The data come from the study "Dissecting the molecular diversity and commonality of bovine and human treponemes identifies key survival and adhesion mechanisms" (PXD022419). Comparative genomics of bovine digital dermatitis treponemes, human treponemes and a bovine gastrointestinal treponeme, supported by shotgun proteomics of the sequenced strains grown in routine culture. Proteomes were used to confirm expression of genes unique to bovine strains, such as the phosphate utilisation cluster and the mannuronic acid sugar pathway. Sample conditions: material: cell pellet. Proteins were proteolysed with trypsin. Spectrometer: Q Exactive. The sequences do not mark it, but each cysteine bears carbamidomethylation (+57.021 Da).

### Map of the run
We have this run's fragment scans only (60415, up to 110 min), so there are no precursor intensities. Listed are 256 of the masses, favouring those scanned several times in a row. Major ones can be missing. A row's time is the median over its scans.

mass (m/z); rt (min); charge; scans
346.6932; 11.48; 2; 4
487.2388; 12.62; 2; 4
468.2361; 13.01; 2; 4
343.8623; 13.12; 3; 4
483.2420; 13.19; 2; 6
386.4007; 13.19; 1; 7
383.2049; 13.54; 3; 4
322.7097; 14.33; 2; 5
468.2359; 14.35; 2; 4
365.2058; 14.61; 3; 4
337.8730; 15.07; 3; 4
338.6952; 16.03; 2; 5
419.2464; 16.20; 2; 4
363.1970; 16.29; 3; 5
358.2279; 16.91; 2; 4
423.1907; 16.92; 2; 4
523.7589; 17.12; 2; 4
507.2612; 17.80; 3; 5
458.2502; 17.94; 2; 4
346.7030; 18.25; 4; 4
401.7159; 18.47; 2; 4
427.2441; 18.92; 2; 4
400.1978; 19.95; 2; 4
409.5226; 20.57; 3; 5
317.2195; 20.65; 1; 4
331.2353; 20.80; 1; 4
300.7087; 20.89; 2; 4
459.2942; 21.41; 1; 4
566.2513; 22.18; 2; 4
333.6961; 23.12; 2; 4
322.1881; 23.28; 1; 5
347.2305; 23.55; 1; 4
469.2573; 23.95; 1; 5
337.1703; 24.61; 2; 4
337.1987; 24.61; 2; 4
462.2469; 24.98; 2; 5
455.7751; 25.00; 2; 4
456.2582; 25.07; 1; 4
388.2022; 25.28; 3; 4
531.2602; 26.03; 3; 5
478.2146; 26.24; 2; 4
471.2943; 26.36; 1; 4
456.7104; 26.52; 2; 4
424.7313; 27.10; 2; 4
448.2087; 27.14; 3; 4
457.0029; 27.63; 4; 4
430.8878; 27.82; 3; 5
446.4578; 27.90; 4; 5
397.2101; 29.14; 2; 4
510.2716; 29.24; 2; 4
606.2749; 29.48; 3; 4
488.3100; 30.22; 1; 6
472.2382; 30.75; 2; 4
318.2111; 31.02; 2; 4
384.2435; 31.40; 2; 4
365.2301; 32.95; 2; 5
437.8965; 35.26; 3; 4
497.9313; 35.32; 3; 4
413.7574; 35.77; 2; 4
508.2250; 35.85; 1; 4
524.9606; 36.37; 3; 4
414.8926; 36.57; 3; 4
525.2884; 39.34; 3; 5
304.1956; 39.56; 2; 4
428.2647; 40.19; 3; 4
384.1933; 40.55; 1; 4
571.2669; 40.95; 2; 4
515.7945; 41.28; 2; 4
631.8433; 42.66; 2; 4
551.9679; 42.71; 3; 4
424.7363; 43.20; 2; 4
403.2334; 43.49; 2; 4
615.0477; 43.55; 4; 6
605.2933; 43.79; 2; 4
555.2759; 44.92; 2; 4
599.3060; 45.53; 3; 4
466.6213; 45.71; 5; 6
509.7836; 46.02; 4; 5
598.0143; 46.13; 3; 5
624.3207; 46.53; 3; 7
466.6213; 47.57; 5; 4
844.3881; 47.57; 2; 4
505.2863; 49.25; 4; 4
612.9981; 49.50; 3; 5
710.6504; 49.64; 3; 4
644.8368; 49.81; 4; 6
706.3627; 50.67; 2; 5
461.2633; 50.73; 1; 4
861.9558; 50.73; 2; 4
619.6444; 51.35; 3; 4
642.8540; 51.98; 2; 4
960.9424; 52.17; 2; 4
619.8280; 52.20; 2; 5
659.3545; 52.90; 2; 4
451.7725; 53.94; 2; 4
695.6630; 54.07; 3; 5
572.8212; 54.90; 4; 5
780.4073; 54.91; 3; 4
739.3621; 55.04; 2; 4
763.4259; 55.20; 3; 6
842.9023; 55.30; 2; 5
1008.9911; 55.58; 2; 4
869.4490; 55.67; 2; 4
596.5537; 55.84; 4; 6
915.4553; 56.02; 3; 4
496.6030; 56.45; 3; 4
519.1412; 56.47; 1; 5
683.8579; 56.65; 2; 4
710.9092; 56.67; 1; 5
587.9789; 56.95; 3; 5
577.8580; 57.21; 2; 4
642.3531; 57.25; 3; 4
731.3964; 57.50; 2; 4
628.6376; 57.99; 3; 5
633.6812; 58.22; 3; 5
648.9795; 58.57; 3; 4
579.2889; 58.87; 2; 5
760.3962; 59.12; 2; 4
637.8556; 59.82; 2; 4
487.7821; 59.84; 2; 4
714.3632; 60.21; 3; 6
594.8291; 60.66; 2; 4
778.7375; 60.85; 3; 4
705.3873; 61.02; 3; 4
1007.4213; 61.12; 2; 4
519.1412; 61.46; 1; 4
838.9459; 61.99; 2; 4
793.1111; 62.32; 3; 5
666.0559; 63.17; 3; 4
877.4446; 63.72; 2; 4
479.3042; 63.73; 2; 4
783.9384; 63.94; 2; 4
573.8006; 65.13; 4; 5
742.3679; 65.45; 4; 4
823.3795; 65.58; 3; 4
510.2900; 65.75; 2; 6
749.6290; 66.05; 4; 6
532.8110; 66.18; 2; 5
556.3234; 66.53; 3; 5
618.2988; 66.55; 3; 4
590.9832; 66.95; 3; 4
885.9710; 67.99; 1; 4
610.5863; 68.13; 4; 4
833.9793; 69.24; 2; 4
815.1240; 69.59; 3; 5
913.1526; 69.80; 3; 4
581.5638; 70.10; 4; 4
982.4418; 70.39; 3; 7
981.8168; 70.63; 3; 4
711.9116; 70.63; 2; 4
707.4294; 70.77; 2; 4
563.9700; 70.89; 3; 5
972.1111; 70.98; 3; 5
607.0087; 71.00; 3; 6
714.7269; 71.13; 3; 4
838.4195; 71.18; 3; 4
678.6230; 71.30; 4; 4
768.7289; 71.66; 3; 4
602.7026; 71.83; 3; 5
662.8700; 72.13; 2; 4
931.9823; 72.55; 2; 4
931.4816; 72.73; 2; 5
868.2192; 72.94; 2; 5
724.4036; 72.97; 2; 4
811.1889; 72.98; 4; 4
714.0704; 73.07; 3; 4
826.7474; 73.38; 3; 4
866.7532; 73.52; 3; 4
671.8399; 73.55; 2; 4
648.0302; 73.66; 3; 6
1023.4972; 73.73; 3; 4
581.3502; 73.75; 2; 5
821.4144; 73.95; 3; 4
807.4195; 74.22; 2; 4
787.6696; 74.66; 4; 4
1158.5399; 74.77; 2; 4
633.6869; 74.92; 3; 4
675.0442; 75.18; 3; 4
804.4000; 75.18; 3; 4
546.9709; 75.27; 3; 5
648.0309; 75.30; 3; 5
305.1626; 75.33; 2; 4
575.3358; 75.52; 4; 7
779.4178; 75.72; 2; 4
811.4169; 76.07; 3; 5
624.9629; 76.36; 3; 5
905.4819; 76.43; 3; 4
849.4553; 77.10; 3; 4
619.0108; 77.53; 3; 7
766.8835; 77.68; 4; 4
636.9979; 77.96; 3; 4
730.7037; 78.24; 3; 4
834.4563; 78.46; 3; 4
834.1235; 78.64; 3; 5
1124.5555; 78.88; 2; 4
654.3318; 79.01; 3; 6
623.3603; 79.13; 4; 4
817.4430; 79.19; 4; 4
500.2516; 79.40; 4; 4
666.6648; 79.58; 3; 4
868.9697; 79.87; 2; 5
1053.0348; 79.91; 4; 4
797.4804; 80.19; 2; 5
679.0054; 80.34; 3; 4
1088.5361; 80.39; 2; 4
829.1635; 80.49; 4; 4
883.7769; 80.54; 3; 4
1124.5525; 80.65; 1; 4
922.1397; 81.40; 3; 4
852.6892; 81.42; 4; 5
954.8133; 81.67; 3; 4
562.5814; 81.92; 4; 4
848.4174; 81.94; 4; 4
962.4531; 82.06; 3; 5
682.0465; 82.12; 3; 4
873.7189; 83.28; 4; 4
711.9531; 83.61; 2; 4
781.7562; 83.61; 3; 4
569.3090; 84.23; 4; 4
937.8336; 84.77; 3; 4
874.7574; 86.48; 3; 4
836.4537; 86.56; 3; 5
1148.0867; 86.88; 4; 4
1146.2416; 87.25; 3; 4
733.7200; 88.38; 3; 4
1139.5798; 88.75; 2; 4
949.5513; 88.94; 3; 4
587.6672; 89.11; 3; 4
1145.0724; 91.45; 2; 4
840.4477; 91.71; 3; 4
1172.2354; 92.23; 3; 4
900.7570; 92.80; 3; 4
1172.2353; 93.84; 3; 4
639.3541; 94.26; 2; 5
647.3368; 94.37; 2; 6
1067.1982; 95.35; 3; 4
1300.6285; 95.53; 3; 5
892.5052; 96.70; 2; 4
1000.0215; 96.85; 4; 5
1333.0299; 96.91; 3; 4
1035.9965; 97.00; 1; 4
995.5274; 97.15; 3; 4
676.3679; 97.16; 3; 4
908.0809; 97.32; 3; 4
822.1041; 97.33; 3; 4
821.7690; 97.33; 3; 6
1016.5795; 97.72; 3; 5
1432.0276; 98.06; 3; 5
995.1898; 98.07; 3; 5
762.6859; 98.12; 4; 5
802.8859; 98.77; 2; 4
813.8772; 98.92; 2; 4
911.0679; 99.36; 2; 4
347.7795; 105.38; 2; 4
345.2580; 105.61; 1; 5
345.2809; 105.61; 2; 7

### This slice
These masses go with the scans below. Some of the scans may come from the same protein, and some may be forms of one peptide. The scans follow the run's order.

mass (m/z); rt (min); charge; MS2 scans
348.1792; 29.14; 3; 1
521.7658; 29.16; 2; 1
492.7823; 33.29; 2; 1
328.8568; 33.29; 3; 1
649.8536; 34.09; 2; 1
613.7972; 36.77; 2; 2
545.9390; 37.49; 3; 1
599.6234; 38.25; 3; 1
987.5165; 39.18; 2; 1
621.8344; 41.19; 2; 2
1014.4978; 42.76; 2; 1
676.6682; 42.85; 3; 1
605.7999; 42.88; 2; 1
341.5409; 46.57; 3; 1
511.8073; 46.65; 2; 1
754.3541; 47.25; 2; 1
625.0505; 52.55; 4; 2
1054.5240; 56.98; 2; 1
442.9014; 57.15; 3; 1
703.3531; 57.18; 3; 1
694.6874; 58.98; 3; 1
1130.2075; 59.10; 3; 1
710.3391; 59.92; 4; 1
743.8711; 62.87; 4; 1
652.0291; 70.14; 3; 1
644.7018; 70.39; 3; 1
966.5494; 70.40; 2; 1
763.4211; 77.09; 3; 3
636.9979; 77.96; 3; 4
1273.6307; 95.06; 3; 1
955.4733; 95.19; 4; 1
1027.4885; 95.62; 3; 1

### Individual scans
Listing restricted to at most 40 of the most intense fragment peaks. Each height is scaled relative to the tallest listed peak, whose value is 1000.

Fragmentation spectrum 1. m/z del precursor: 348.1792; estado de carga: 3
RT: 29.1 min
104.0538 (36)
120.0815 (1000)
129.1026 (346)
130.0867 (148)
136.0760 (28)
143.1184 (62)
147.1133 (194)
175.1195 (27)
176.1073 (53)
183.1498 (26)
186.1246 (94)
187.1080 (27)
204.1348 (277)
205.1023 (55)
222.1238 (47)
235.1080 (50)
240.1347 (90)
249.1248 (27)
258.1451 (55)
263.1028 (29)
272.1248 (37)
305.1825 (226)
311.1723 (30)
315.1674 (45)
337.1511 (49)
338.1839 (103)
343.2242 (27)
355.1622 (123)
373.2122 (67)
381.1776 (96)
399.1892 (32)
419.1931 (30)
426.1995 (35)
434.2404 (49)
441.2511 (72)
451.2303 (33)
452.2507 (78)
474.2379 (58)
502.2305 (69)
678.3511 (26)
ID: EKDFAFTGK, 99%
Annotation:
147.1133  y1
204.1348  y2
305.1825  y3
452.2507  y4
258.1451  b2
129.1026  y1-H2O
130.0867  y1-NH3
186.1246  y2-H2O
187.1080  y2-NH3
434.2404  y4-H2O
240.1347  b2-H2O
355.1622  b3-H2O
502.2305  b4-H2O
235.1080  internal DF-CO
249.1248  internal FT
263.1028  internal DF
120.0815  imm. F

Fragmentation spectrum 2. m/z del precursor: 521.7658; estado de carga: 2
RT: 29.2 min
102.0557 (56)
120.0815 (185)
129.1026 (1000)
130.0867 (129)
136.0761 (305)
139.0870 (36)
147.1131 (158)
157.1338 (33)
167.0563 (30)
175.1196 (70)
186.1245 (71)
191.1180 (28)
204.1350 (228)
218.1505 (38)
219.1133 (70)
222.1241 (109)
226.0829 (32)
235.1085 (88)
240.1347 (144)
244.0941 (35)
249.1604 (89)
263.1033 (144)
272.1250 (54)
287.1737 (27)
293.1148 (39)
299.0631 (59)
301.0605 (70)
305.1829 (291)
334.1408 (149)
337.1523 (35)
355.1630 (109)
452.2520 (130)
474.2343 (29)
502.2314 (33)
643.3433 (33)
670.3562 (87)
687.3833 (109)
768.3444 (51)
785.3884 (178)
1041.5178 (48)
Same neutral mass as scan 1, at another charge and at about the same time. Shared peaks include that scan's y1, y2, y3 and y4.
ID: EKDFAFTGK, 99%
Annotation:
147.1131  y1
204.1350  y2
305.1829  y3
452.2520  y4
670.3562  y6
785.3884  y7
129.1026  y1-H2O
130.0867  y1-NH3
186.1245  y2-H2O
287.1737  y3-H2O
240.1347  b2-H2O
355.1630  b3-H2O
502.2314  b4-H2O
102.0557  a1
334.1408  internal DFA
120.0815  imm. F

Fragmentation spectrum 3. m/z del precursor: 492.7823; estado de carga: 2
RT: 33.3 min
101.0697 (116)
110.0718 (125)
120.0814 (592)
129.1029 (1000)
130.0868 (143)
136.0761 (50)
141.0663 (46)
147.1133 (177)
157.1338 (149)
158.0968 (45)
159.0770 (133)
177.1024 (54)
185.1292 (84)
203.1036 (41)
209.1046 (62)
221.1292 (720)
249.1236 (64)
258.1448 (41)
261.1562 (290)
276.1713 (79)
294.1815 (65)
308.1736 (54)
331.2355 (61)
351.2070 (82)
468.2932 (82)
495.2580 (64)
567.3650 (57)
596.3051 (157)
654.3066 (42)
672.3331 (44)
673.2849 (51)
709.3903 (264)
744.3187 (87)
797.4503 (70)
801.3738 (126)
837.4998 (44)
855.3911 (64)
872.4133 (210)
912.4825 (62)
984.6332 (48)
ID: FKITSNFK, 99%
Annotation:
147.1133  y1
294.1815  y2
495.2580  y4
596.3051  y5
709.3903  y6
276.1713  b2
129.1029  y1-H2O
130.0868  y1-NH3
120.0814  imm. F
Likely co-fragmented peptide: TFSAGTDTEVHALK, 3+, precursor 492.92. Ions: b2 249.1236, y3 331.2355, y4 468.2932, y5 567.3650, y7 797.4503, y8 912.4825

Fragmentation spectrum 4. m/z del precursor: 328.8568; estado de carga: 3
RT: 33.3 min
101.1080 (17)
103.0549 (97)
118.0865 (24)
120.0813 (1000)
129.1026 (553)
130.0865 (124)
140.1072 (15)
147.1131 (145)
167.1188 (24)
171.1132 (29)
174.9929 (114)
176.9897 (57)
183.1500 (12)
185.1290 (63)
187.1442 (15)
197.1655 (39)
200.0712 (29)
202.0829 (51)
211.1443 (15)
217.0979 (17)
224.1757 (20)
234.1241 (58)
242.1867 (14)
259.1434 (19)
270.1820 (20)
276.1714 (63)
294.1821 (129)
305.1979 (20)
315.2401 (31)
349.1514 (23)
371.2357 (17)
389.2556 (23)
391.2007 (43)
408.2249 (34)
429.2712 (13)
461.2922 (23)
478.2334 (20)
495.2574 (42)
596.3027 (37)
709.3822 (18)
Same neutral mass as scan 3, at another charge and at about the same time. Recurring here: that scan's b2, y1, y2, y4 and y5.
ID: FKITSNFK, 99%
Annotation:
147.1131  y1
294.1821  y2
408.2249  y3
495.2574  y4
596.3027  y5
276.1714  b2
389.2556  b3
129.1026  y1-H2O
130.0865  y1-NH3
391.2007  y3-NH3
478.2334  y4-NH3
259.1434  b2-NH3
202.0829  internal SN
242.1867  internal KI
349.1514  internal SNF
101.1080  imm. K
120.0813  imm. F

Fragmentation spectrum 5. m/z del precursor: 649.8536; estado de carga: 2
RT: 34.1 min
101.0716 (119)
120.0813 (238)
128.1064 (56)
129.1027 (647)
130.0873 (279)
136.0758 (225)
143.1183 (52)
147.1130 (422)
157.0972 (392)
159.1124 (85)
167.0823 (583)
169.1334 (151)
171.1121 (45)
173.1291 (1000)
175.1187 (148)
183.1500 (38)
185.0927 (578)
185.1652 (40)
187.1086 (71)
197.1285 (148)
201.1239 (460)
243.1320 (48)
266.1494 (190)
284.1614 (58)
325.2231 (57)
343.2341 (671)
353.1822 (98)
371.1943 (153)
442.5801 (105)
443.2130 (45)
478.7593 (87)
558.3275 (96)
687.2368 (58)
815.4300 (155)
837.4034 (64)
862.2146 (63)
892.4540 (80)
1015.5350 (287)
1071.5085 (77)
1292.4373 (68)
ID: PSVSLEQSGAPVK, 99%
Annotation:
147.1130  y1
343.2341  y3
558.3275  y6
815.4300  y8
1015.5350  y10
185.0927  b2
284.1614  b3
371.1943  b4
129.1027  y1-H2O
130.0873  y1-NH3
325.2231  y3-H2O
167.0823  b2-H2O
266.1494  b3-H2O
353.1822  b4-H2O
157.0972  a2
159.1124  internal SV-CO
169.1334  internal PV-CO
173.1291  internal SL-CO
187.1086  internal SV
197.1285  internal PV
201.1239  internal SL
101.0716  imm. Q

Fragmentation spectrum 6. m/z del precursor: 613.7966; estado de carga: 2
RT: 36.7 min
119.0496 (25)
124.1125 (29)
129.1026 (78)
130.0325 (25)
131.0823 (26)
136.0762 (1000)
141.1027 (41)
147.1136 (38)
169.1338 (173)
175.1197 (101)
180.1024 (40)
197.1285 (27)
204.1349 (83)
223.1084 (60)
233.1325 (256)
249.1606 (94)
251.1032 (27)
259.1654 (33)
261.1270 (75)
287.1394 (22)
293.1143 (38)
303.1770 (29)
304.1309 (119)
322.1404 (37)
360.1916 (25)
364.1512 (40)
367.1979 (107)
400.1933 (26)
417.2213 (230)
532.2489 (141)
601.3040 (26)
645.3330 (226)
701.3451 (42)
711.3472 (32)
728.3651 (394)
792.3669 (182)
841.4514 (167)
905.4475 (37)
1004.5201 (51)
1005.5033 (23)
ID: ASYIM[+15.9949]LDNQR, 99%
Annotation:
175.1197  y1
303.1770  y2
417.2213  y3
532.2489  y4
645.3330  y5
792.3669  y6
905.4475  y7
322.1404  b3
400.1933  y3-NH3
728.3651  y6-CH4SO
841.4514  y7-CH4SO
1004.5201  y8-CH4SO
304.1309  b3-H2O
131.0823  a2
223.1084  internal SY-CO
233.1325  internal IM[+15.9949]-CO
251.1032  internal SY
261.1270  internal IM[+15.9949]
136.0762  imm. Y

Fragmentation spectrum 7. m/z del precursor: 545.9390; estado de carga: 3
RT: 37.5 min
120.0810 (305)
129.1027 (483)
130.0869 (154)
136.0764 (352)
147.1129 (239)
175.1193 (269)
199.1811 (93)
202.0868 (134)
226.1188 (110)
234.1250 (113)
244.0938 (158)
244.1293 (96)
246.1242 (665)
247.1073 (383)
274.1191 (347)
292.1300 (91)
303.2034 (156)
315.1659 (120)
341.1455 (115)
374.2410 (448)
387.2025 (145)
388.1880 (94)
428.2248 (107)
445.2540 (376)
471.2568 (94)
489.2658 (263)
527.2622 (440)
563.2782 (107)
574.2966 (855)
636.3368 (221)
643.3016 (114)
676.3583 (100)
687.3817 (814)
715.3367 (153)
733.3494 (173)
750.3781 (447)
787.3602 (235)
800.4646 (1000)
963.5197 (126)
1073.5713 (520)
ID: KDNIGDSGVNFDAGVK, 99%
Annotation:
147.1129  y1
303.2034  y3
374.2410  y4
489.2658  y5
636.3368  y6
750.3781  y7
244.1293  b2
471.2568  b4
643.3016  b6
787.3602  b8
129.1027  y1-H2O
130.0869  y1-NH3
733.3494  y7-NH3
226.1188  b2-H2O
341.1455  b3-NH3
244.0938  internal DAG
120.0810  imm. F
Likely co-fragmented peptide: QYLIENGVR, 2+, precursor 546.30. Ions: y1 175.1193, b2 292.1300, y4 445.2540, y5 574.2966, y6 687.3817, y7 800.4646

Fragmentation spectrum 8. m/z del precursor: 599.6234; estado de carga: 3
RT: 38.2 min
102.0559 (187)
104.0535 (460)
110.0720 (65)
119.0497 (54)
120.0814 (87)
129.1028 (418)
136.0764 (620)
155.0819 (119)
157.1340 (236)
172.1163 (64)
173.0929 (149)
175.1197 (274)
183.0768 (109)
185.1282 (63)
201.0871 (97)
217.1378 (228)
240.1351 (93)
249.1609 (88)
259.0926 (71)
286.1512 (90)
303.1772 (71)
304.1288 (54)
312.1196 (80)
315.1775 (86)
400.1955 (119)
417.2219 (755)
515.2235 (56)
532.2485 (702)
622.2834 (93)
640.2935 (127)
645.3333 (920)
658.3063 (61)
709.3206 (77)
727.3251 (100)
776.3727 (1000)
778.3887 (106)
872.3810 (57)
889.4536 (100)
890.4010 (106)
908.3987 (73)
Against scan 6, the neutral mass is about 570.27 Da heavier. Shared peaks include that scan's y1, y2, y3, y4 and y5.
ID: EAEEKASYIMLDNQR, 99%
Annotation:
175.1197  y1
303.1772  y2
417.2219  y3
532.2485  y4
645.3333  y5
776.3727  y6
889.4536  y7
201.0871  b2
658.3063  b6
908.3987  b8
286.1512  y2-NH3
400.1955  y3-NH3
515.2235  y4-NH3
183.0768  b2-H2O
312.1196  b3-H2O
640.2935  b6-H2O
727.3251  b7-H2O
890.4010  b8-H2O
102.0559  a1
173.0929  a2
259.0926  internal EE
104.0535  imm. M
136.0764  imm. Y

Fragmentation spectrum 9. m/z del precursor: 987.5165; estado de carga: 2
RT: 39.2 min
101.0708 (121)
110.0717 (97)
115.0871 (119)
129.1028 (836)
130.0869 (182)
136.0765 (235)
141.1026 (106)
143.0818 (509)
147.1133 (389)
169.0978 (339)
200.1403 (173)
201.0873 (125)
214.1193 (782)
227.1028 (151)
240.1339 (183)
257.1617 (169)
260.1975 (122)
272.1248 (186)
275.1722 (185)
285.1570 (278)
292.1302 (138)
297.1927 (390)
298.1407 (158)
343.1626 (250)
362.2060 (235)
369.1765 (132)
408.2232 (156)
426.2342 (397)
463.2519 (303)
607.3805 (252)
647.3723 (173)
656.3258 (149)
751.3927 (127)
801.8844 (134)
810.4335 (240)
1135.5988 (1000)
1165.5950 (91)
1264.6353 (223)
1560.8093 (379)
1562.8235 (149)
ID: AAAAEPAKEPEVYALTSGAK, 99%
Annotation:
147.1133  y1
275.1722  y3
362.2060  y4
463.2519  y5
647.3723  y7
810.4335  y8
1135.5988  y11
1264.6353  y12
143.0818  b2
214.1193  b3
285.1570  b4
129.1028  y1-H2O
130.0869  y1-NH3
200.1403  y2-H2O
257.1617  y3-H2O
115.0871  a2
141.1026  internal PA-CO
169.0978  internal PA
201.0873  internal AE
227.1028  internal EP
272.1248  internal AAE
297.1927  internal PAK
298.1407  internal AEP
343.1626  internal AAAE
369.1765  internal AAEP
426.2342  internal EPAK
136.0765  imm. Y

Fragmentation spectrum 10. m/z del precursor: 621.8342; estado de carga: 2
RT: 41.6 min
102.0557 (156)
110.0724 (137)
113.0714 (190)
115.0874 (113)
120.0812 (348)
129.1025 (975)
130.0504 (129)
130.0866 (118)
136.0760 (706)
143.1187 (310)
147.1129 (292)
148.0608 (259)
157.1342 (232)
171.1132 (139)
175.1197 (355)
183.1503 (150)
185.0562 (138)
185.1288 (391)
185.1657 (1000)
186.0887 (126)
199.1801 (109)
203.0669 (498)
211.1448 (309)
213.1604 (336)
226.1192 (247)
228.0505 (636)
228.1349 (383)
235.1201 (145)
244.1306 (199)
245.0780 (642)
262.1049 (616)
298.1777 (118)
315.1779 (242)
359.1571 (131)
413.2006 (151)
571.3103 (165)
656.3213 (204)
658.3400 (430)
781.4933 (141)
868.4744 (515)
ID: LVDKDSPLLNE, 99%
Annotation:
148.0608  y1
262.1049  y2
213.1604  b2
571.3103  b5
658.3400  b6
868.4744  b8
130.0504  y1-H2O
245.0780  y2-NH3
185.1657  a2
298.1777  internal SPL
359.1571  internal DKD
102.0557  imm. E

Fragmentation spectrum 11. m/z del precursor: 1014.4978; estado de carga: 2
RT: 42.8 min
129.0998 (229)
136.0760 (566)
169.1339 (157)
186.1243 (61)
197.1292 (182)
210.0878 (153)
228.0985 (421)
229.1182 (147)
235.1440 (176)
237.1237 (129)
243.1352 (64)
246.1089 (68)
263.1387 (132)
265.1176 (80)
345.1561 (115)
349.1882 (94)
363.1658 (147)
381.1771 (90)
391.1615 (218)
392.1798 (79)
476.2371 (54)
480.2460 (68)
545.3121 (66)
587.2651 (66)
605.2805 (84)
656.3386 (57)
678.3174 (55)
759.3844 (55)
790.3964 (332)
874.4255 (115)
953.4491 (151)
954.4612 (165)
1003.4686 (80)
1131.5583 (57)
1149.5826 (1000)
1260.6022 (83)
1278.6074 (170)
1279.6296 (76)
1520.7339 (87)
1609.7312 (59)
ID: GSTYVELEPVYGKEAEEK, 90%
Annotation:
476.2371  y4
605.2805  y5
790.3964  y7
953.4491  y8
1149.5826  y10
1278.6074  y11
1520.7339  y13
246.1089  b3
587.2651  y5-H2O
1131.5583  y10-H2O
1260.6022  y11-H2O
228.0985  b3-H2O
391.1615  b4-H2O
169.1339  internal PV-CO
186.1243  internal GK
197.1292  internal PV
229.1182  internal VE
235.1440  internal YV-CO
237.1237  internal TY-CO
243.1352  internal EL
263.1387  internal YV
265.1176  internal TY
349.1882  internal YGK
392.1798  internal YVE
545.3121  internal PVYGK
136.0760  imm. Y

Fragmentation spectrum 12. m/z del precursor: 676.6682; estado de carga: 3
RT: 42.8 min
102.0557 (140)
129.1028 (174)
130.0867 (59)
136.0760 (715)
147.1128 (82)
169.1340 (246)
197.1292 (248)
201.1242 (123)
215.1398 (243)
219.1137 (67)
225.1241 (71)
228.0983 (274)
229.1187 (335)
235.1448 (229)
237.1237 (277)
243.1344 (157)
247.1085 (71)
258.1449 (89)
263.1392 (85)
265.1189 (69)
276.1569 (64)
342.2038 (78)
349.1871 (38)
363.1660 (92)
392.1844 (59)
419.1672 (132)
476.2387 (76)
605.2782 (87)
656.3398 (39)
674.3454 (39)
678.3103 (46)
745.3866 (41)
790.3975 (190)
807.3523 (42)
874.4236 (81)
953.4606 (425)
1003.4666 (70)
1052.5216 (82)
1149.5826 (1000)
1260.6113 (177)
The same neutral mass as scan 11, at another charge and at about the same time. Recurring here: that scan's y4, y5, y7, y8 and y10.
ID: GSTYVELEPVYGKEAEEK, 90%
Annotation:
147.1128  y1
276.1569  y2
476.2387  y4
605.2782  y5
790.3975  y7
953.4606  y8
1052.5216  y9
1149.5826  y10
129.1028  y1-H2O
130.0867  y1-NH3
258.1449  y2-H2O
1260.6113  y11-H2O
228.0983  b3-H2O
169.1340  internal PV-CO
197.1292  internal PV
201.1242  internal VE-CO
215.1398  internal EL-CO
225.1241  internal EL-H2O
229.1187  internal VE
235.1448  internal YV-CO
237.1237  internal TY-CO
243.1344  internal EL
247.1085  internal TY-H2O
263.1392  internal YV
265.1189  internal TY
342.2038  internal VEL
349.1871  internal YGK
392.1844  internal YVE
102.0557  imm. E
136.0760  imm. Y

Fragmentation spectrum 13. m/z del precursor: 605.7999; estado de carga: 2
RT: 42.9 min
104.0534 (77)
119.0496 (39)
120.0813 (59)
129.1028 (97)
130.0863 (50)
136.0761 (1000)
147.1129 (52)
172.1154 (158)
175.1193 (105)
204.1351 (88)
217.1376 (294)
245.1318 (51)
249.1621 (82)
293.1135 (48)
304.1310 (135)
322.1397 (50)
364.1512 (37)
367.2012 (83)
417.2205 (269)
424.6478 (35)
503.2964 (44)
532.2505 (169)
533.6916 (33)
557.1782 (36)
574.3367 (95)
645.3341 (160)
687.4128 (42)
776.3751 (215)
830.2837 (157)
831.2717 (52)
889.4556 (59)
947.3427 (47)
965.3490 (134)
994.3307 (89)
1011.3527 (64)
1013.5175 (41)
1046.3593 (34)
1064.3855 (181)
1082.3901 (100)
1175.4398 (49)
Compared with scan 6, this peptide measures about 15.99 Da lighter. The peaks in common include that scan's b3, y1, y3, y4 and y5. Shifted by that mass: scan 6's y6 to 776.3751, y7 to 889.4556.
ID: ASYIMLDNQR, 99%
Annotation:
175.1193  y1
417.2205  y3
532.2505  y4
645.3341  y5
776.3751  y6
889.4556  y7
322.1397  b3
304.1310  b3-H2O
217.1376  internal IM-CO
245.1318  internal IM
104.0534  imm. M
136.0761  imm. Y

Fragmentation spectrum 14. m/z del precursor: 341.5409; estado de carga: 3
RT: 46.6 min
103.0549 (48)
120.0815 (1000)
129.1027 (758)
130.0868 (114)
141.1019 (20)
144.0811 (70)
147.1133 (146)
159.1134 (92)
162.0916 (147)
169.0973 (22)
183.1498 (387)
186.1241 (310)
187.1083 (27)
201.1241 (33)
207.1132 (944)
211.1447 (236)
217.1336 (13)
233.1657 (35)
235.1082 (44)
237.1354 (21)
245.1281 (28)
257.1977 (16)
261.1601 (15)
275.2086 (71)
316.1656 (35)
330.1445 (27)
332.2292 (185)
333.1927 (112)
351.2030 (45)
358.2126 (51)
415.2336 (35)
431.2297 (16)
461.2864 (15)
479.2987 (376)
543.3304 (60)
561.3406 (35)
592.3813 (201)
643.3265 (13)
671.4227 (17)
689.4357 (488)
ID: VSFPLFGKK, 99%
Annotation:
147.1133  y1
275.2086  y2
332.2292  y3
479.2987  y4
592.3813  y5
689.4357  y6
187.1083  b2
431.2297  b4
129.1027  y1-H2O
130.0868  y1-NH3
257.1977  y2-H2O
461.2864  y4-H2O
169.0973  b2-H2O
316.1656  b3-H2O
159.1134  a2
183.1498  internal PL-CO
186.1241  internal GK
207.1132  internal SF-CO
211.1447  internal PL
217.1336  internal FP-CO
233.1657  internal LF-CO
235.1082  internal SF
245.1281  internal FP
261.1601  internal LF
333.1927  internal FGK
358.2126  internal FPL
415.2336  internal PLFG
543.3304  internal PLFGK
120.0815  imm. F

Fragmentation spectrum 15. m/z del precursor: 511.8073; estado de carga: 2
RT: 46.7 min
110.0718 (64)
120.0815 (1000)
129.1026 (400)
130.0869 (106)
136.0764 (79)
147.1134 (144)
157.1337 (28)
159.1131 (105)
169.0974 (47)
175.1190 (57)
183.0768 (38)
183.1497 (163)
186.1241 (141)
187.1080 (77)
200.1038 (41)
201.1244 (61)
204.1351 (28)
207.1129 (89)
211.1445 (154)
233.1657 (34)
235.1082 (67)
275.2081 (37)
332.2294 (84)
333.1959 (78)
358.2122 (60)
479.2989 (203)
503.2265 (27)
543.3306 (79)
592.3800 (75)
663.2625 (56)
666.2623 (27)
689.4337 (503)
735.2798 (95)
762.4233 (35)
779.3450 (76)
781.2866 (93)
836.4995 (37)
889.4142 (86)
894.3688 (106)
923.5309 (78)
Same neutral mass as scan 14, at another charge and at about the same time. Recurring here: scan 14's b2, y1, y2, y3, y4, y5 and y6.
ID: VSFPLFGKK, 99%
Annotation:
147.1134  y1
275.2081  y2
332.2294  y3
479.2989  y4
592.3800  y5
689.4337  y6
836.4995  y7
923.5309  y8
187.1080  b2
129.1026  y1-H2O
130.0869  y1-NH3
169.0974  b2-H2O
159.1131  a2
183.1497  internal PL-CO
186.1241  internal GK
207.1129  internal SF-CO
211.1445  internal PL
235.1082  internal SF
358.2122  internal FPL
543.3306  internal PLFGK
120.0815  imm. F

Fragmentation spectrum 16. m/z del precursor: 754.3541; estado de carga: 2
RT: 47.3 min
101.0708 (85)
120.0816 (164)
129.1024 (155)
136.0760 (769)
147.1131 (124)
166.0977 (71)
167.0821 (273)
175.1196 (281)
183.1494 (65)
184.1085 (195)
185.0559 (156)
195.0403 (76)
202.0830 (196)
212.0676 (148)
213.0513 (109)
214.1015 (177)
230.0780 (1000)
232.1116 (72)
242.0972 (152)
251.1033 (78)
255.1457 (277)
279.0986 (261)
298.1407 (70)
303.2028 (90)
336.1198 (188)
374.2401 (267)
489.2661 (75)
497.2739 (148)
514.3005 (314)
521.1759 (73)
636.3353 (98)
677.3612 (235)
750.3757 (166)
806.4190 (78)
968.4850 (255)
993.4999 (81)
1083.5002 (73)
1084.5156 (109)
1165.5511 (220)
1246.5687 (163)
Against scan 7, the neutral mass is about 128.10 Da lighter. The peaks in common include that scan's y1, y3, y4, y5, y6 and y7.
ID: DNIGDSGVNFDAGVK, 99%
Annotation:
147.1131  y1
303.2028  y3
374.2401  y4
489.2661  y5
636.3353  y6
750.3757  y7
993.4999  y10
1165.5511  y12
230.0780  b2
129.1024  y1-H2O
212.0676  b2-H2O
213.0513  b2-NH3
202.0830  a2
120.0816  imm. F
Likely co-fragmented peptide: QMYDYQYPIER, 2+, precursor 753.34. Ions: y1 175.1196, y4 514.3005, y5 677.3612, y7 968.4850, y9 1246.5687

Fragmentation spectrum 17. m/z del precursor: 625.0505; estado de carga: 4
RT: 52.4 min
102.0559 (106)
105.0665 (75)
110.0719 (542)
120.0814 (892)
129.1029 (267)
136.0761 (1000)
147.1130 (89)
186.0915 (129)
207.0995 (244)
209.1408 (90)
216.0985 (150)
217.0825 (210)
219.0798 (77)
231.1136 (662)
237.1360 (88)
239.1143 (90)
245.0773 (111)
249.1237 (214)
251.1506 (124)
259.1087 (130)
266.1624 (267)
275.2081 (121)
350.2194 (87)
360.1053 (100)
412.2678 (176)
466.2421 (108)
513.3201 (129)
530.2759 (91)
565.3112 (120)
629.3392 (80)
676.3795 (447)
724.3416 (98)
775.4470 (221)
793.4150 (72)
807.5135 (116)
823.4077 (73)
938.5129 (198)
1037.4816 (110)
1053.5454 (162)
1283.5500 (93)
ID: EFSQIHVIDEDMDYVYTHKK, 90%
Annotation:
147.1130  y1
275.2081  y2
412.2678  y3
513.3201  y4
676.3795  y5
775.4470  y6
938.5129  y7
1053.5454  y8
129.1029  y1-H2O
259.1087  b2-H2O
724.3416  b6-H2O
823.4077  b7-H2O
102.0559  a1
249.1237  a2
209.1408  internal HV-CO
216.0985  internal SQ
217.0825  internal DE-CO
237.1360  internal HV
239.1143  internal TH
245.0773  internal DE
251.1506  internal IH
266.1624  internal HK
350.2194  internal IHV
360.1053  internal DED
466.2421  internal SQIH
530.2759  internal YTHK
110.0719  imm. H
120.0814  imm. F
136.0761  imm. Y

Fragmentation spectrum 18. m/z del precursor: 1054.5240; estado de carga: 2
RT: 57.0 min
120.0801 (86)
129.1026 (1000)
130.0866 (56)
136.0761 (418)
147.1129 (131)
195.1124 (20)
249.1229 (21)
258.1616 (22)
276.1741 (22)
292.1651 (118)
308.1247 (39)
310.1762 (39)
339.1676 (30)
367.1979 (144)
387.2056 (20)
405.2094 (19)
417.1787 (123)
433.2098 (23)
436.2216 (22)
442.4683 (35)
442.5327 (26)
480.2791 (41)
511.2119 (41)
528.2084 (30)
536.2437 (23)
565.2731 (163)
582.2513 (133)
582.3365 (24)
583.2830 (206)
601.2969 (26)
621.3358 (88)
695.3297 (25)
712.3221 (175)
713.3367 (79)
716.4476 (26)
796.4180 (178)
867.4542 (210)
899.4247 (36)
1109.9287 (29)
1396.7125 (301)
ID: SGYKFEPGFDIAGGTTLGYK, 99%
Annotation:
147.1129  y1
310.1762  y2
367.1979  y3
480.2791  y4
796.4180  y8
867.4542  y9
1396.7125  y14
308.1247  b3
436.2216  b4
583.2830  b5
712.3221  b6
129.1026  y1-H2O
130.0866  y1-NH3
292.1651  y2-H2O
565.2731  b5-H2O
417.1787  internal PGFD
433.2098  internal GFDI
601.2969  internal PGFDIA
120.0801  imm. F
136.0761  imm. Y

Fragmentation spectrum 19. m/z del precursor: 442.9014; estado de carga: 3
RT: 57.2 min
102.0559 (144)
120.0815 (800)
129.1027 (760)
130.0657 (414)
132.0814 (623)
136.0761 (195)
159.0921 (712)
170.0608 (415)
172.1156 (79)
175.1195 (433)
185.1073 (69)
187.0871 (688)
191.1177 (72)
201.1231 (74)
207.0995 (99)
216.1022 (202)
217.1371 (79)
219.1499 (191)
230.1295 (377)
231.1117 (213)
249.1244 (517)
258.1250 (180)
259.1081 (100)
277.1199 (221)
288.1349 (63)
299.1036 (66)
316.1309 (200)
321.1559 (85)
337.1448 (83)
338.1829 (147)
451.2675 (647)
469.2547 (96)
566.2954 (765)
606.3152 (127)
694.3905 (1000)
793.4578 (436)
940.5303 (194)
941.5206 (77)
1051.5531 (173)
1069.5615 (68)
ID: AWEFVKDLYR, 98%
Annotation:
175.1195  y1
338.1829  y2
451.2675  y3
566.2954  y4
694.3905  y5
793.4578  y6
940.5303  y7
1069.5615  y8
258.1250  b2
321.1559  y2-NH3
1051.5531  y8-H2O
230.1295  a2
249.1244  internal EF-CO
259.1081  internal EF-H2O
277.1199  internal EF
288.1349  internal WE-CO
316.1309  internal WE
102.0559  imm. E
120.0815  imm. F
136.0761  imm. Y
159.0921  imm. W

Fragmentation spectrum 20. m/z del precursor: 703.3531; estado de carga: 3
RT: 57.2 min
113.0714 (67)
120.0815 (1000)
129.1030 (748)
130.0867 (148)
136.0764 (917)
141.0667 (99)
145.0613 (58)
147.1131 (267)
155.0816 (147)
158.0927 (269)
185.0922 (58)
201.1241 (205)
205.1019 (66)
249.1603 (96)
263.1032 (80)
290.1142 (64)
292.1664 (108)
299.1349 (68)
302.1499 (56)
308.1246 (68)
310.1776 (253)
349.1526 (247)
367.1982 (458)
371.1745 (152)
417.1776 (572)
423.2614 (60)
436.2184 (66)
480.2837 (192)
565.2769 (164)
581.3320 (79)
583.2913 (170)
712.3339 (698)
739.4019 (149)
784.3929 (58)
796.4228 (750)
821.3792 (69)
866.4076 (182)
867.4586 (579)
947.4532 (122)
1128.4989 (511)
Same neutral mass as scan 18, in a different charge state and at about the same time. Recurring here: scan 18's b5, b6, y1, y2, y3, y4, y8 and y9.
ID: SGYKFEPGFDIAGGTTLGYK, 99%
Annotation:
147.1131  y1
310.1776  y2
367.1982  y3
480.2837  y4
581.3320  y5
739.4019  y7
796.4228  y8
867.4586  y9
145.0613  b2
308.1246  b3
436.2184  b4
583.2913  b5
712.3339  b6
866.4076  b8
1128.4989  b10
129.1030  y1-H2O
130.0867  y1-NH3
292.1664  y2-H2O
290.1142  b3-H2O
565.2769  b5-H2O
155.0816  internal PG
263.1032  internal FD
302.1499  internal PGF
417.1776  internal PGFD
120.0815  imm. F
136.0764  imm. Y

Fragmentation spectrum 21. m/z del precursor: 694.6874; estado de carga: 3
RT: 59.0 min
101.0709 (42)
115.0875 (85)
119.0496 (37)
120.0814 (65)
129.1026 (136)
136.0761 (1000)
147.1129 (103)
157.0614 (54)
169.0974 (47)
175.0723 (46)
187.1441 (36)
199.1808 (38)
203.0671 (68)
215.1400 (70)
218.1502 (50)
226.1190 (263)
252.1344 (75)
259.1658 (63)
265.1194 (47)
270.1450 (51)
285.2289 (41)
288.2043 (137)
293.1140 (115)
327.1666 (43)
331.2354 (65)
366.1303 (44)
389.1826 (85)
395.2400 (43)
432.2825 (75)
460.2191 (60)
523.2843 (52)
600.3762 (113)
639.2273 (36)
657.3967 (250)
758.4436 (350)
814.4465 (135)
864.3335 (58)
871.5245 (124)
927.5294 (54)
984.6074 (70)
ID: SDYEGSPQYALITGPATLAK, 99%
Annotation:
147.1129  y1
218.1502  y2
331.2354  y3
432.2825  y4
600.3762  y6
657.3967  y7
758.4436  y8
871.5245  y9
984.6074  y10
203.0671  b2
366.1303  b3
639.2273  b6
864.3335  b8
129.1026  y1-H2O
175.0723  a2
169.0974  internal PA
187.1441  internal IT-CO
215.1400  internal IT
226.1190  internal PQ
252.1344  internal PAT-H2O
265.1194  internal YE-CO
270.1450  internal PAT
293.1140  internal YE
327.1666  internal TGPA
389.1826  internal PQY
460.2191  internal PQYA
101.0709  imm. Q
136.0761  imm. Y

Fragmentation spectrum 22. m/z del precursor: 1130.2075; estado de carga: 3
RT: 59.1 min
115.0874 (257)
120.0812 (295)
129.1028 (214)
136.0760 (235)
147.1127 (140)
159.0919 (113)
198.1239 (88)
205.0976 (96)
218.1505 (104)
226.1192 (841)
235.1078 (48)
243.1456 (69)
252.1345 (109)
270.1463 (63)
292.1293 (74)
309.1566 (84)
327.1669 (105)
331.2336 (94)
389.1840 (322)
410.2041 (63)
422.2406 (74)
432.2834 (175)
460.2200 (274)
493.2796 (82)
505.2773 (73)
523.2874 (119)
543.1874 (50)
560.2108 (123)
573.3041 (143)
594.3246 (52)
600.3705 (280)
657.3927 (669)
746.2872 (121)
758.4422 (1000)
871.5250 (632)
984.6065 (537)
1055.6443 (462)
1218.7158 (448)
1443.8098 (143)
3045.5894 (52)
Relative to scan 21, this peptide measures about 1306.56 Da heavier. Shared peaks include that scan's y2, y3, y4, y6, y7, y8, y9 and y10.
ID: FGSNGNWETEGKSDYEGSPQYALITGPATLAK, 90%
Annotation:
147.1127  y1
218.1505  y2
331.2336  y3
432.2834  y4
600.3705  y6
657.3927  y7
758.4422  y8
871.5250  y9
984.6065  y10
1055.6443  y11
1218.7158  y12
1443.8098  y14
205.0976  b2
292.1293  b3
129.1028  y1-H2O
560.2108  b6-NH3
746.2872  b7-NH3
198.1239  internal PQ-CO
226.1192  internal PQ
235.1078  internal YA
252.1345  internal PAT-H2O
270.1463  internal PAT
327.1669  internal TGPA
389.1840  internal PQY
460.2200  internal PQYA
573.3041  internal PQYAL
120.0812  imm. F
136.0760  imm. Y
159.0919  imm. W

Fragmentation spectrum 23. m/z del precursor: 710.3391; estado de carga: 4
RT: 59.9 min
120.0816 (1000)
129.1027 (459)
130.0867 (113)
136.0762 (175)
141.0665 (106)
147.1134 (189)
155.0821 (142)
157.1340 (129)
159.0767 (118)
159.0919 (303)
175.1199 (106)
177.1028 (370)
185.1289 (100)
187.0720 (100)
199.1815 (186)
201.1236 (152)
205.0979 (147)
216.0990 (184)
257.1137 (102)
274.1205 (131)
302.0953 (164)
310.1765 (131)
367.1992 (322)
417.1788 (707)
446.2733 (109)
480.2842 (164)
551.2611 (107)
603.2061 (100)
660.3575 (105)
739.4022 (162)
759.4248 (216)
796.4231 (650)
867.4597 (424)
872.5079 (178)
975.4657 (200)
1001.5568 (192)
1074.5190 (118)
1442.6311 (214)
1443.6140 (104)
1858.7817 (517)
Compared with scan 20, the neutral mass is about 730.29 Da heavier. The peaks in common include that scan's y1, y2, y3, y4, y7, y8 and y9. Shifted by that mass: that scan's b6 to 1442.6311 (b12 here).
ID: ADDWDKSGYKFEPGFDIAGGTTLGYK, 90%
Annotation:
147.1134  y1
310.1765  y2
367.1992  y3
480.2842  y4
739.4022  y7
796.4231  y8
867.4597  y9
187.0720  b2
603.2061  b5
1442.6311  b12
129.1027  y1-H2O
130.0867  y1-NH3
159.0767  a2
155.0821  internal PG
157.1340  internal IA-CO
185.1289  internal IA
216.0990  internal GGT
417.1788  internal PGFD
120.0816  imm. F
136.0762  imm. Y
159.0919  imm. W
Likely co-fragmented peptide: GFSQEIVEEIAAK, 2+, precursor 710.87. Ions: b2 205.0979, y6 660.3575, y7 759.4248, y8 872.5079, y9 1001.5568

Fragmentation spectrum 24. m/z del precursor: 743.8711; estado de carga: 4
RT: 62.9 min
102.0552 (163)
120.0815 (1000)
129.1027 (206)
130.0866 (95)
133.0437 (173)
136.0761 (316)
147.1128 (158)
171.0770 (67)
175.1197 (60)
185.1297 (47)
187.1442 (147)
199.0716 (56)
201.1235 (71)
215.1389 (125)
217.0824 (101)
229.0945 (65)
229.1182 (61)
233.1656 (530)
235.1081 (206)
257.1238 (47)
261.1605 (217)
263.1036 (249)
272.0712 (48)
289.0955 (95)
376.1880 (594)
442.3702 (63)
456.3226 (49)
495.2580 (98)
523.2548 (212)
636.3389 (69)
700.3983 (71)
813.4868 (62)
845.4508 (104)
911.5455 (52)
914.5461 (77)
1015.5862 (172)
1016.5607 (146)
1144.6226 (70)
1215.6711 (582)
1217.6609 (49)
ID: FIDFIISEECQNNFAETTSNRPVIK, 90%
Annotation:
147.1128  y1
456.3226  y4
813.4868  y7
914.5461  y8
1015.5862  y9
1144.6226  y10
1215.6711  y11
261.1605  b2
376.1880  b3
523.2548  b4
636.3389  b5
129.1027  y1-H2O
130.0866  y1-NH3
233.1656  a2
495.2580  a4
199.0716  internal SE-H2O
201.1235  internal IS
217.0824  internal SE
229.0945  internal NN
229.1182  internal ID
235.1081  internal DF-CO
263.1036  internal DF
289.0955  internal CQ
102.0552  imm. E
120.0815  imm. F
133.0437  imm. C(cam)

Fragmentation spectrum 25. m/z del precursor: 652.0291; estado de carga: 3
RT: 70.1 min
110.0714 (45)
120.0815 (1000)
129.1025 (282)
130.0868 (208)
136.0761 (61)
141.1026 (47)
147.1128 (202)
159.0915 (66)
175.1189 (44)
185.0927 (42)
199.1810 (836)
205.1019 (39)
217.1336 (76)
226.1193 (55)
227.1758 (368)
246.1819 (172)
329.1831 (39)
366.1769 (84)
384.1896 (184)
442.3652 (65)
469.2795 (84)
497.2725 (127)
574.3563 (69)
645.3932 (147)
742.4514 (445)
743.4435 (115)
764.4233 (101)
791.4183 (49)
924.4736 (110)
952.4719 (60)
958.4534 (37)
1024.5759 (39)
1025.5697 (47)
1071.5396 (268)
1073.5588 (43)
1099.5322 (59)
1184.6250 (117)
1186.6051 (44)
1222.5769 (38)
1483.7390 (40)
ID: IIFPSEGSVFLPAGSAIVK + a sodium ion in place of a proton (+21.982 Da) (site open), 40%
Annotation:
147.1128  y1
246.1819  y2
574.3563  y6
645.3932  y7
742.4514  y8
227.1758  b2
952.4719  b9
1099.5322  b10
129.1025  y1-H2O
130.0868  y1-NH3
199.1810  a2
185.0927  internal PS
226.1193  internal PAG
329.1831  internal GSAI
384.1896  internal PAGSA
497.2725  internal PAGSAI
120.0815  imm. F

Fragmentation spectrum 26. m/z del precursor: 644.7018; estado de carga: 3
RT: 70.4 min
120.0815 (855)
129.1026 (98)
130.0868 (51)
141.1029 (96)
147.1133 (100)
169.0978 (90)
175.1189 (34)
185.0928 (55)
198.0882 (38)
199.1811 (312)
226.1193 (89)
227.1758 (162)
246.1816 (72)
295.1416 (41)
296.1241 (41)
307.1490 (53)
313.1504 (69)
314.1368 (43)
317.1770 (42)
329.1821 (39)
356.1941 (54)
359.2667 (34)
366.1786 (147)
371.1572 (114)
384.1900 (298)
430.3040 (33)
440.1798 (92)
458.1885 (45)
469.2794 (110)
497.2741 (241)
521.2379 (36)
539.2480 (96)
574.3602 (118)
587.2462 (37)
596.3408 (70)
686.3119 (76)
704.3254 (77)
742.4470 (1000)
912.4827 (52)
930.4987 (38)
ID: IIFPSEGSVFLPAGSAIVK, 90%
Annotation:
147.1133  y1
246.1816  y2
359.2667  y3
430.3040  y4
574.3602  y6
742.4470  y8
227.1758  b2
930.4987  b9
129.1026  y1-H2O
130.0868  y1-NH3
912.4827  b9-H2O
199.1811  a2
141.1029  internal PA-CO
169.0978  internal PA
185.0928  internal PS
226.1193  internal PAG
296.1241  internal PSE-H2O
313.1504  internal PAGS
314.1368  internal PSE
329.1821  internal GSAI
371.1572  internal PSEG
384.1900  internal PAGSA
458.1885  internal PSEGS
497.2741  internal PAGSAI
120.0815  imm. F

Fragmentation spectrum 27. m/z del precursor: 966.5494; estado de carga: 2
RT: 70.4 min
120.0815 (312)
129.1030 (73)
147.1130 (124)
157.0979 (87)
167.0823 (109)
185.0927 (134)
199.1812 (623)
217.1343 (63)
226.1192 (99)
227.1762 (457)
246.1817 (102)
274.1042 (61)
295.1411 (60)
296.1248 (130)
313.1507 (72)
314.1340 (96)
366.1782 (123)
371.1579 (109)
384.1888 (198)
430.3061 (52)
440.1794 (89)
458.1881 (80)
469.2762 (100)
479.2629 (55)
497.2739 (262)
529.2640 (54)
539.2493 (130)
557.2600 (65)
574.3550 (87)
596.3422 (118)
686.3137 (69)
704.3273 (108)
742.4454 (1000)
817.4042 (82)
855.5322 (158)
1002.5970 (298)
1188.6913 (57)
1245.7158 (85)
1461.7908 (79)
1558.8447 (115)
Same neutral mass as scan 26, at another charge and at about the same time. Recurring here: scan 26's b2, y1, y2, y4, y6 and y8.
ID: IIFPSEGSVFLPAGSAIVK, 99%
Annotation:
147.1130  y1
246.1817  y2
430.3061  y4
574.3550  y6
742.4454  y8
855.5322  y9
1002.5970  y10
1188.6913  y12
1245.7158  y13
1461.7908  y15
1558.8447  y16
227.1762  b2
129.1030  y1-H2O
199.1812  a2
157.0979  internal PS-CO
167.0823  internal PS-H2O
185.0927  internal PS
226.1192  internal PAG
274.1042  internal SEG
296.1248  internal PSE-H2O
313.1507  internal PAGS
314.1340  internal PSE
371.1579  internal PSEG
384.1888  internal PAGSA
458.1881  internal PSEGS
497.2739  internal PAGSAI
557.2600  internal PSEGSV
120.0815  imm. F

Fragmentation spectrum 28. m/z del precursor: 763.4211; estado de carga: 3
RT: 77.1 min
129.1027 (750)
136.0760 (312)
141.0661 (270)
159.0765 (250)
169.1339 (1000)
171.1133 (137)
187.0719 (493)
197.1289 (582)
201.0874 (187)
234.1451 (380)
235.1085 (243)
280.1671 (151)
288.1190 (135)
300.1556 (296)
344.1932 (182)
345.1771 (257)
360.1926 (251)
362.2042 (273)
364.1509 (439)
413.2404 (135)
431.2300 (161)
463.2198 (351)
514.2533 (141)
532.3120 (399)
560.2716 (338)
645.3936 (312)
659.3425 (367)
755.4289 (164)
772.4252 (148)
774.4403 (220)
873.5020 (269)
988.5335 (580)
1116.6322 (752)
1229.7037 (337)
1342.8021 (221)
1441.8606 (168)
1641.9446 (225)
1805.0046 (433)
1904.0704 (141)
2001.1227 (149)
ID: ADTPVYAEVIIKDVELGIQSK, 99%
Annotation:
234.1451  y2
362.2042  y3
532.3120  y5
645.3936  y6
774.4403  y7
873.5020  y8
988.5335  y9
1116.6322  y10
1229.7037  y11
1342.8021  y12
1441.8606  y13
1641.9446  y15
1805.0046  y16
1904.0704  y17
2001.1227  y18
187.0719  b2
288.1190  b3
129.1027  y1-H2O
344.1932  y3-H2O
345.1771  y3-NH3
159.0765  a2
169.1339  internal PV-CO
171.1133  internal LG
197.1289  internal PV
201.0874  internal AE
235.1085  internal YA
300.1556  internal AEV
360.1926  internal PVY
364.1509  internal YAE
413.2404  internal AEVI
431.2300  internal PVYA
463.2198  internal VYAE
560.2716  internal PVYAE
659.3425  internal PVYAEV
136.0760  imm. Y

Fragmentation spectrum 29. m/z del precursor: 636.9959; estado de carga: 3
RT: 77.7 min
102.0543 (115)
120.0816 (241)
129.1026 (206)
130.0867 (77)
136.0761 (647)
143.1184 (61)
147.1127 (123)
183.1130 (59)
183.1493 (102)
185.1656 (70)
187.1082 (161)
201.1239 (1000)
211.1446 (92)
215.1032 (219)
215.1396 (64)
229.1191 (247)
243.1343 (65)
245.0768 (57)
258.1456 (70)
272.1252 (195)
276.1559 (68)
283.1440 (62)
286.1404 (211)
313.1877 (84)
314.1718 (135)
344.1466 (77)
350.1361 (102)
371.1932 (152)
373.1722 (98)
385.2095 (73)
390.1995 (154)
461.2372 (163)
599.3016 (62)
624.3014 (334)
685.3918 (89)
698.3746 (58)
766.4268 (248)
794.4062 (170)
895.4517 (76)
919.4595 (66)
ID: VDEIVGTLYFYDAYLK, 90%
Annotation:
147.1127  y1
919.4595  y7
215.1032  b2
344.1466  b3
129.1026  y1-H2O
130.0867  y1-NH3
187.1082  a2
258.1456  internal VGT
350.1361  internal YDA
102.0543  imm. E
120.0816  imm. F
136.0761  imm. Y
Likely co-fragmented peptide: DLGVDVVIEATGIYANEK, 3+, precursor 636.00. Ions: b2 229.1191, y2 276.1559, b3 286.1404, b4 385.2095, y3 390.1995, y4 461.2372, b6 599.3016, y5 624.3014, b7 698.3746, y7 794.4062, y8 895.4517

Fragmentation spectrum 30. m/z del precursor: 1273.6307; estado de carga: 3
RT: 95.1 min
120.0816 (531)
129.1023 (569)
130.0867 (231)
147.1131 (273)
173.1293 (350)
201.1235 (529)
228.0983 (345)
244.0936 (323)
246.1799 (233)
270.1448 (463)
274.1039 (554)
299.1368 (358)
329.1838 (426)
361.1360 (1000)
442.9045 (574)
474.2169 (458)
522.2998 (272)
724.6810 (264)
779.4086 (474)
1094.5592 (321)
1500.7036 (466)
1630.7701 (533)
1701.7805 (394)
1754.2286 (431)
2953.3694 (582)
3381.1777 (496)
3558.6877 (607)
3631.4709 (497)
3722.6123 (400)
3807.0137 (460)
ID: ISSADPSNSSSAFAQLTNILLAMGGYEDAKAWEFVK, 60%
Annotation:
147.1131  y1
246.1799  y2
522.2998  y4
779.4086  y6
1630.7701  y14
1701.7805  y15
201.1235  b2
474.2169  b5
129.1023  y1-H2O
130.0867  y1-NH3
270.1448  b3-H2O
173.1293  a2
274.1039  internal SAD
299.1368  internal PSN
329.1838  internal LTN
361.1360  internal SSAD
120.0816  imm. F

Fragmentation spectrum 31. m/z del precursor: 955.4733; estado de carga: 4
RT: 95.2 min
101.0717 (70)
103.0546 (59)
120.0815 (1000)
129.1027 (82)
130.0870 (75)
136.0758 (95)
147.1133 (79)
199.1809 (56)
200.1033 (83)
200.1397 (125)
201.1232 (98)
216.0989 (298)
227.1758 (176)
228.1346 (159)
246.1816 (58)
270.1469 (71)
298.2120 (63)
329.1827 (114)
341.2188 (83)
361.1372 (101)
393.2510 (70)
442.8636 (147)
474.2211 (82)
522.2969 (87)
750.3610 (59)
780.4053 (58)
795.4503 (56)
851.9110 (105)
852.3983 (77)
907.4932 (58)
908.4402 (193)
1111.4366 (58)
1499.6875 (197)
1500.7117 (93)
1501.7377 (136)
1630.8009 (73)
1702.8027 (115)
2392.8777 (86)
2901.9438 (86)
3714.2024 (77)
ID: ISSADPSNSSSAFAQLTNILLAMGGYEDAKAWEFVK, 60%
Annotation:
147.1133  y1
246.1816  y2
393.2510  y3
522.2969  y4
907.4932  y7
750.3610  y13++
201.1232  b2
474.2211  b5
129.1027  y1-H2O
130.0870  y1-NH3
270.1469  b3-H2O
199.1809  internal IL-CO
200.1033  internal AQ
200.1397  internal AK
216.0989  internal TN
227.1758  internal IL
228.1346  internal NI
298.2120  internal LLA
329.1827  internal LTN
341.2188  internal NIL
361.1372  internal SSAD
101.0717  imm. Q
120.0815  imm. F
136.0758  imm. Y

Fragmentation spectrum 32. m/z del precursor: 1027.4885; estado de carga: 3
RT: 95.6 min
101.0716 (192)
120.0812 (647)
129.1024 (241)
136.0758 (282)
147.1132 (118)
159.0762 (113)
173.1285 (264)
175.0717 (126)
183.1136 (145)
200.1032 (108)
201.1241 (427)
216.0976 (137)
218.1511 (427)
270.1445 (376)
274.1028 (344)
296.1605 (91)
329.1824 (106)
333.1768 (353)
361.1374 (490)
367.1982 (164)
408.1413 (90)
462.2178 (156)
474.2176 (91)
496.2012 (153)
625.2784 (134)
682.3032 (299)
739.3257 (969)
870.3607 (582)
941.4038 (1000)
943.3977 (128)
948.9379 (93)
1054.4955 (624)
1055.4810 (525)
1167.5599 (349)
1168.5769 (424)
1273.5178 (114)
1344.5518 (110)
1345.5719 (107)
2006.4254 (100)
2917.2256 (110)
ID: ISSADPSNSSSAFAQLTNILLAMGGYEDAK and a sodium ion in place of a proton (+21.982 Da), position not fixed by the fragments, 90%
Annotation:
147.1132  y1
218.1511  y2
333.1768  y3
462.2178  y4
625.2784  y5
682.3032  y6
739.3257  y7
870.3607  y8
941.4038  y9
1054.4955  y10
1167.5599  y11
201.1241  b2
496.2012  b5
1273.5178  b13
1344.5518  b14
129.1024  y1-H2O
183.1136  b2-H2O
270.1445  b3-H2O
173.1285  a2
159.0762  internal SA
175.0717  internal SS
200.1032  internal AQ
216.0976  internal TN
329.1824  internal LTN
408.1413  internal YED
101.0716  imm. Q
120.0812  imm. F
136.0758  imm. Y

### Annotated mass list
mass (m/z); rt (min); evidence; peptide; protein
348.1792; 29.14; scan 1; EKDFAFTGK; Major surface protein (A0AAE6IVI7)
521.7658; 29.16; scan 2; EKDFAFTGK; Major surface protein (A0AAE6IVI7)
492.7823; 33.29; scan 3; FKITSNFK; Major surface protein (A0AAE6IVI7)
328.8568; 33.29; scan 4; FKITSNFK; Major surface protein (A0AAE6IVI7)
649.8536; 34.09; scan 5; PSVSLEQSGAPVK; ABC transporter, solute-binding protein (A0A0B7GSH4)
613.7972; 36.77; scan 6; ASYIM[+15.9949]LDNQR; Major surface protein (A0AAE6IVI7)
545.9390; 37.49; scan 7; KDNIGDSGVNFDAGVK; Major surface protein (A0AAE6IVI7)
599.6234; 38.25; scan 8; EAEEKASYIMLDNQR; Major surface protein (A0AAE6IVI7)
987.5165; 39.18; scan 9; AAAAEPAKEPEVYALTSGAK; Major surface protein (A0AAE6IVI7)
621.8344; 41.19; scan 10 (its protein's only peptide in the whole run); LVDKDSPLLNE; Sugar-binding domain protein (A0A0B7GX98) (rests on one peptide)
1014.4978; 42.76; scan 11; GSTYVELEPVYGKEAEEK; Major surface protein (A0AAE6IVI7)
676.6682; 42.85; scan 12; GSTYVELEPVYGKEAEEK; Major surface protein (A0AAE6IVI7)
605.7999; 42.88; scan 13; ASYIMLDNQR; Major surface protein (A0AAE6IVI7)
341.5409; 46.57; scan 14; VSFPLFGKK; Major surface protein (A0AAE6IVI7)
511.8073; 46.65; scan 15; VSFPLFGKK; Major surface protein (A0AAE6IVI7)
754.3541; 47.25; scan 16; DNIGDSGVNFDAGVK; Major surface protein (A0AAE6IVI7)
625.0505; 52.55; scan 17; EFSQIHVIDEDMDYVYTHKK; ABC transporter, solute-binding protein (A0A0B7GSH4)
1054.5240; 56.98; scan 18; SGYKFEPGFDIAGGTTLGYK; Major surface protein (A0AAE6IVI7)
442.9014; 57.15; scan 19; AWEFVKDLYR; ABC transporter, solute-binding protein (A0A0B7GSH4)
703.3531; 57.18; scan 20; SGYKFEPGFDIAGGTTLGYK; Major surface protein (A0AAE6IVI7)
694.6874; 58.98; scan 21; SDYEGSPQYALITGPATLAK; Major surface protein (A0AAE6IVI7)
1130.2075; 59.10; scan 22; FGSNGNWETEGKSDYEGSPQYALITGPATLAK; Major surface protein (A0AAE6IVI7)
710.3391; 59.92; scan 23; ADDWDKSGYKFEPGFDIAGGTTLGYK; Major surface protein (A0AAE6IVI7)
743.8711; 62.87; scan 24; FIDFIISEECQNNFAETTSNRPVIK; ABC transporter, solute-binding protein (A0A0B7GSH4)
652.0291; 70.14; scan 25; IIFPSEGSVFLPAGSAIVK with a sodium ion in place of a proton (+21.982 Da) (unlocalised) (only a guess); ABC transporter, solute-binding protein (A0A0B7GSH4), if the peptide is right
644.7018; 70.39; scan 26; IIFPSEGSVFLPAGSAIVK; ABC transporter, solute-binding protein (A0A0B7GSH4)
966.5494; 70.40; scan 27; IIFPSEGSVFLPAGSAIVK; ABC transporter, solute-binding protein (A0A0B7GSH4)
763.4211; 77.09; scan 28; ADTPVYAEVIIKDVELGIQSK; Major surface protein (A0AAE6IVI7)
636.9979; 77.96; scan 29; VDEIVGTLYFYDAYLK; Major surface protein (A0AAE6IVI7)
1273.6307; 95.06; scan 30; ISSADPSNSSSAFAQLTNILLAMGGYEDAKAWEFVK (uncertain); ABC transporter, solute-binding protein (A0A0B7GSH4), if the peptide is right
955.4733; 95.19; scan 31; ISSADPSNSSSAFAQLTNILLAMGGYEDAKAWEFVK (uncertain); ABC transporter, solute-binding protein (A0A0B7GSH4), if the peptide is right
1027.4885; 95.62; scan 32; ISSADPSNSSSAFAQLTNILLAMGGYEDAK, carrying a sodium ion in place of a proton (+21.982 Da) at an undetermined site; ABC transporter, solute-binding protein (A0A0B7GSH4)

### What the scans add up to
- Scans 1, 2, 3, 4, 6, 7, 8, 9, 11, 12, 13, 14, 15, 16, 18, 20, 21, 22, 23, 28 and 29: 15 peptides of Major surface protein (FUT82_13720, A0AAE6IVI7, Treponema phagedenis). These scans cover residues 50-69, 106-114, 120-140, 146-170 and 190-299 of its 582 residues.
- Scans 5, 17, 19, 24, 26, 27 and 32: 6 peptides of ABC transporter, solute-binding protein (FUT82_08720, A0A0B7GSH4, Treponema phagedenis). These scans cover residues 156-195, 226-257, 268-292 and 302-321 of its 336 residues. Scans 25, 30 and 31 may belong here too.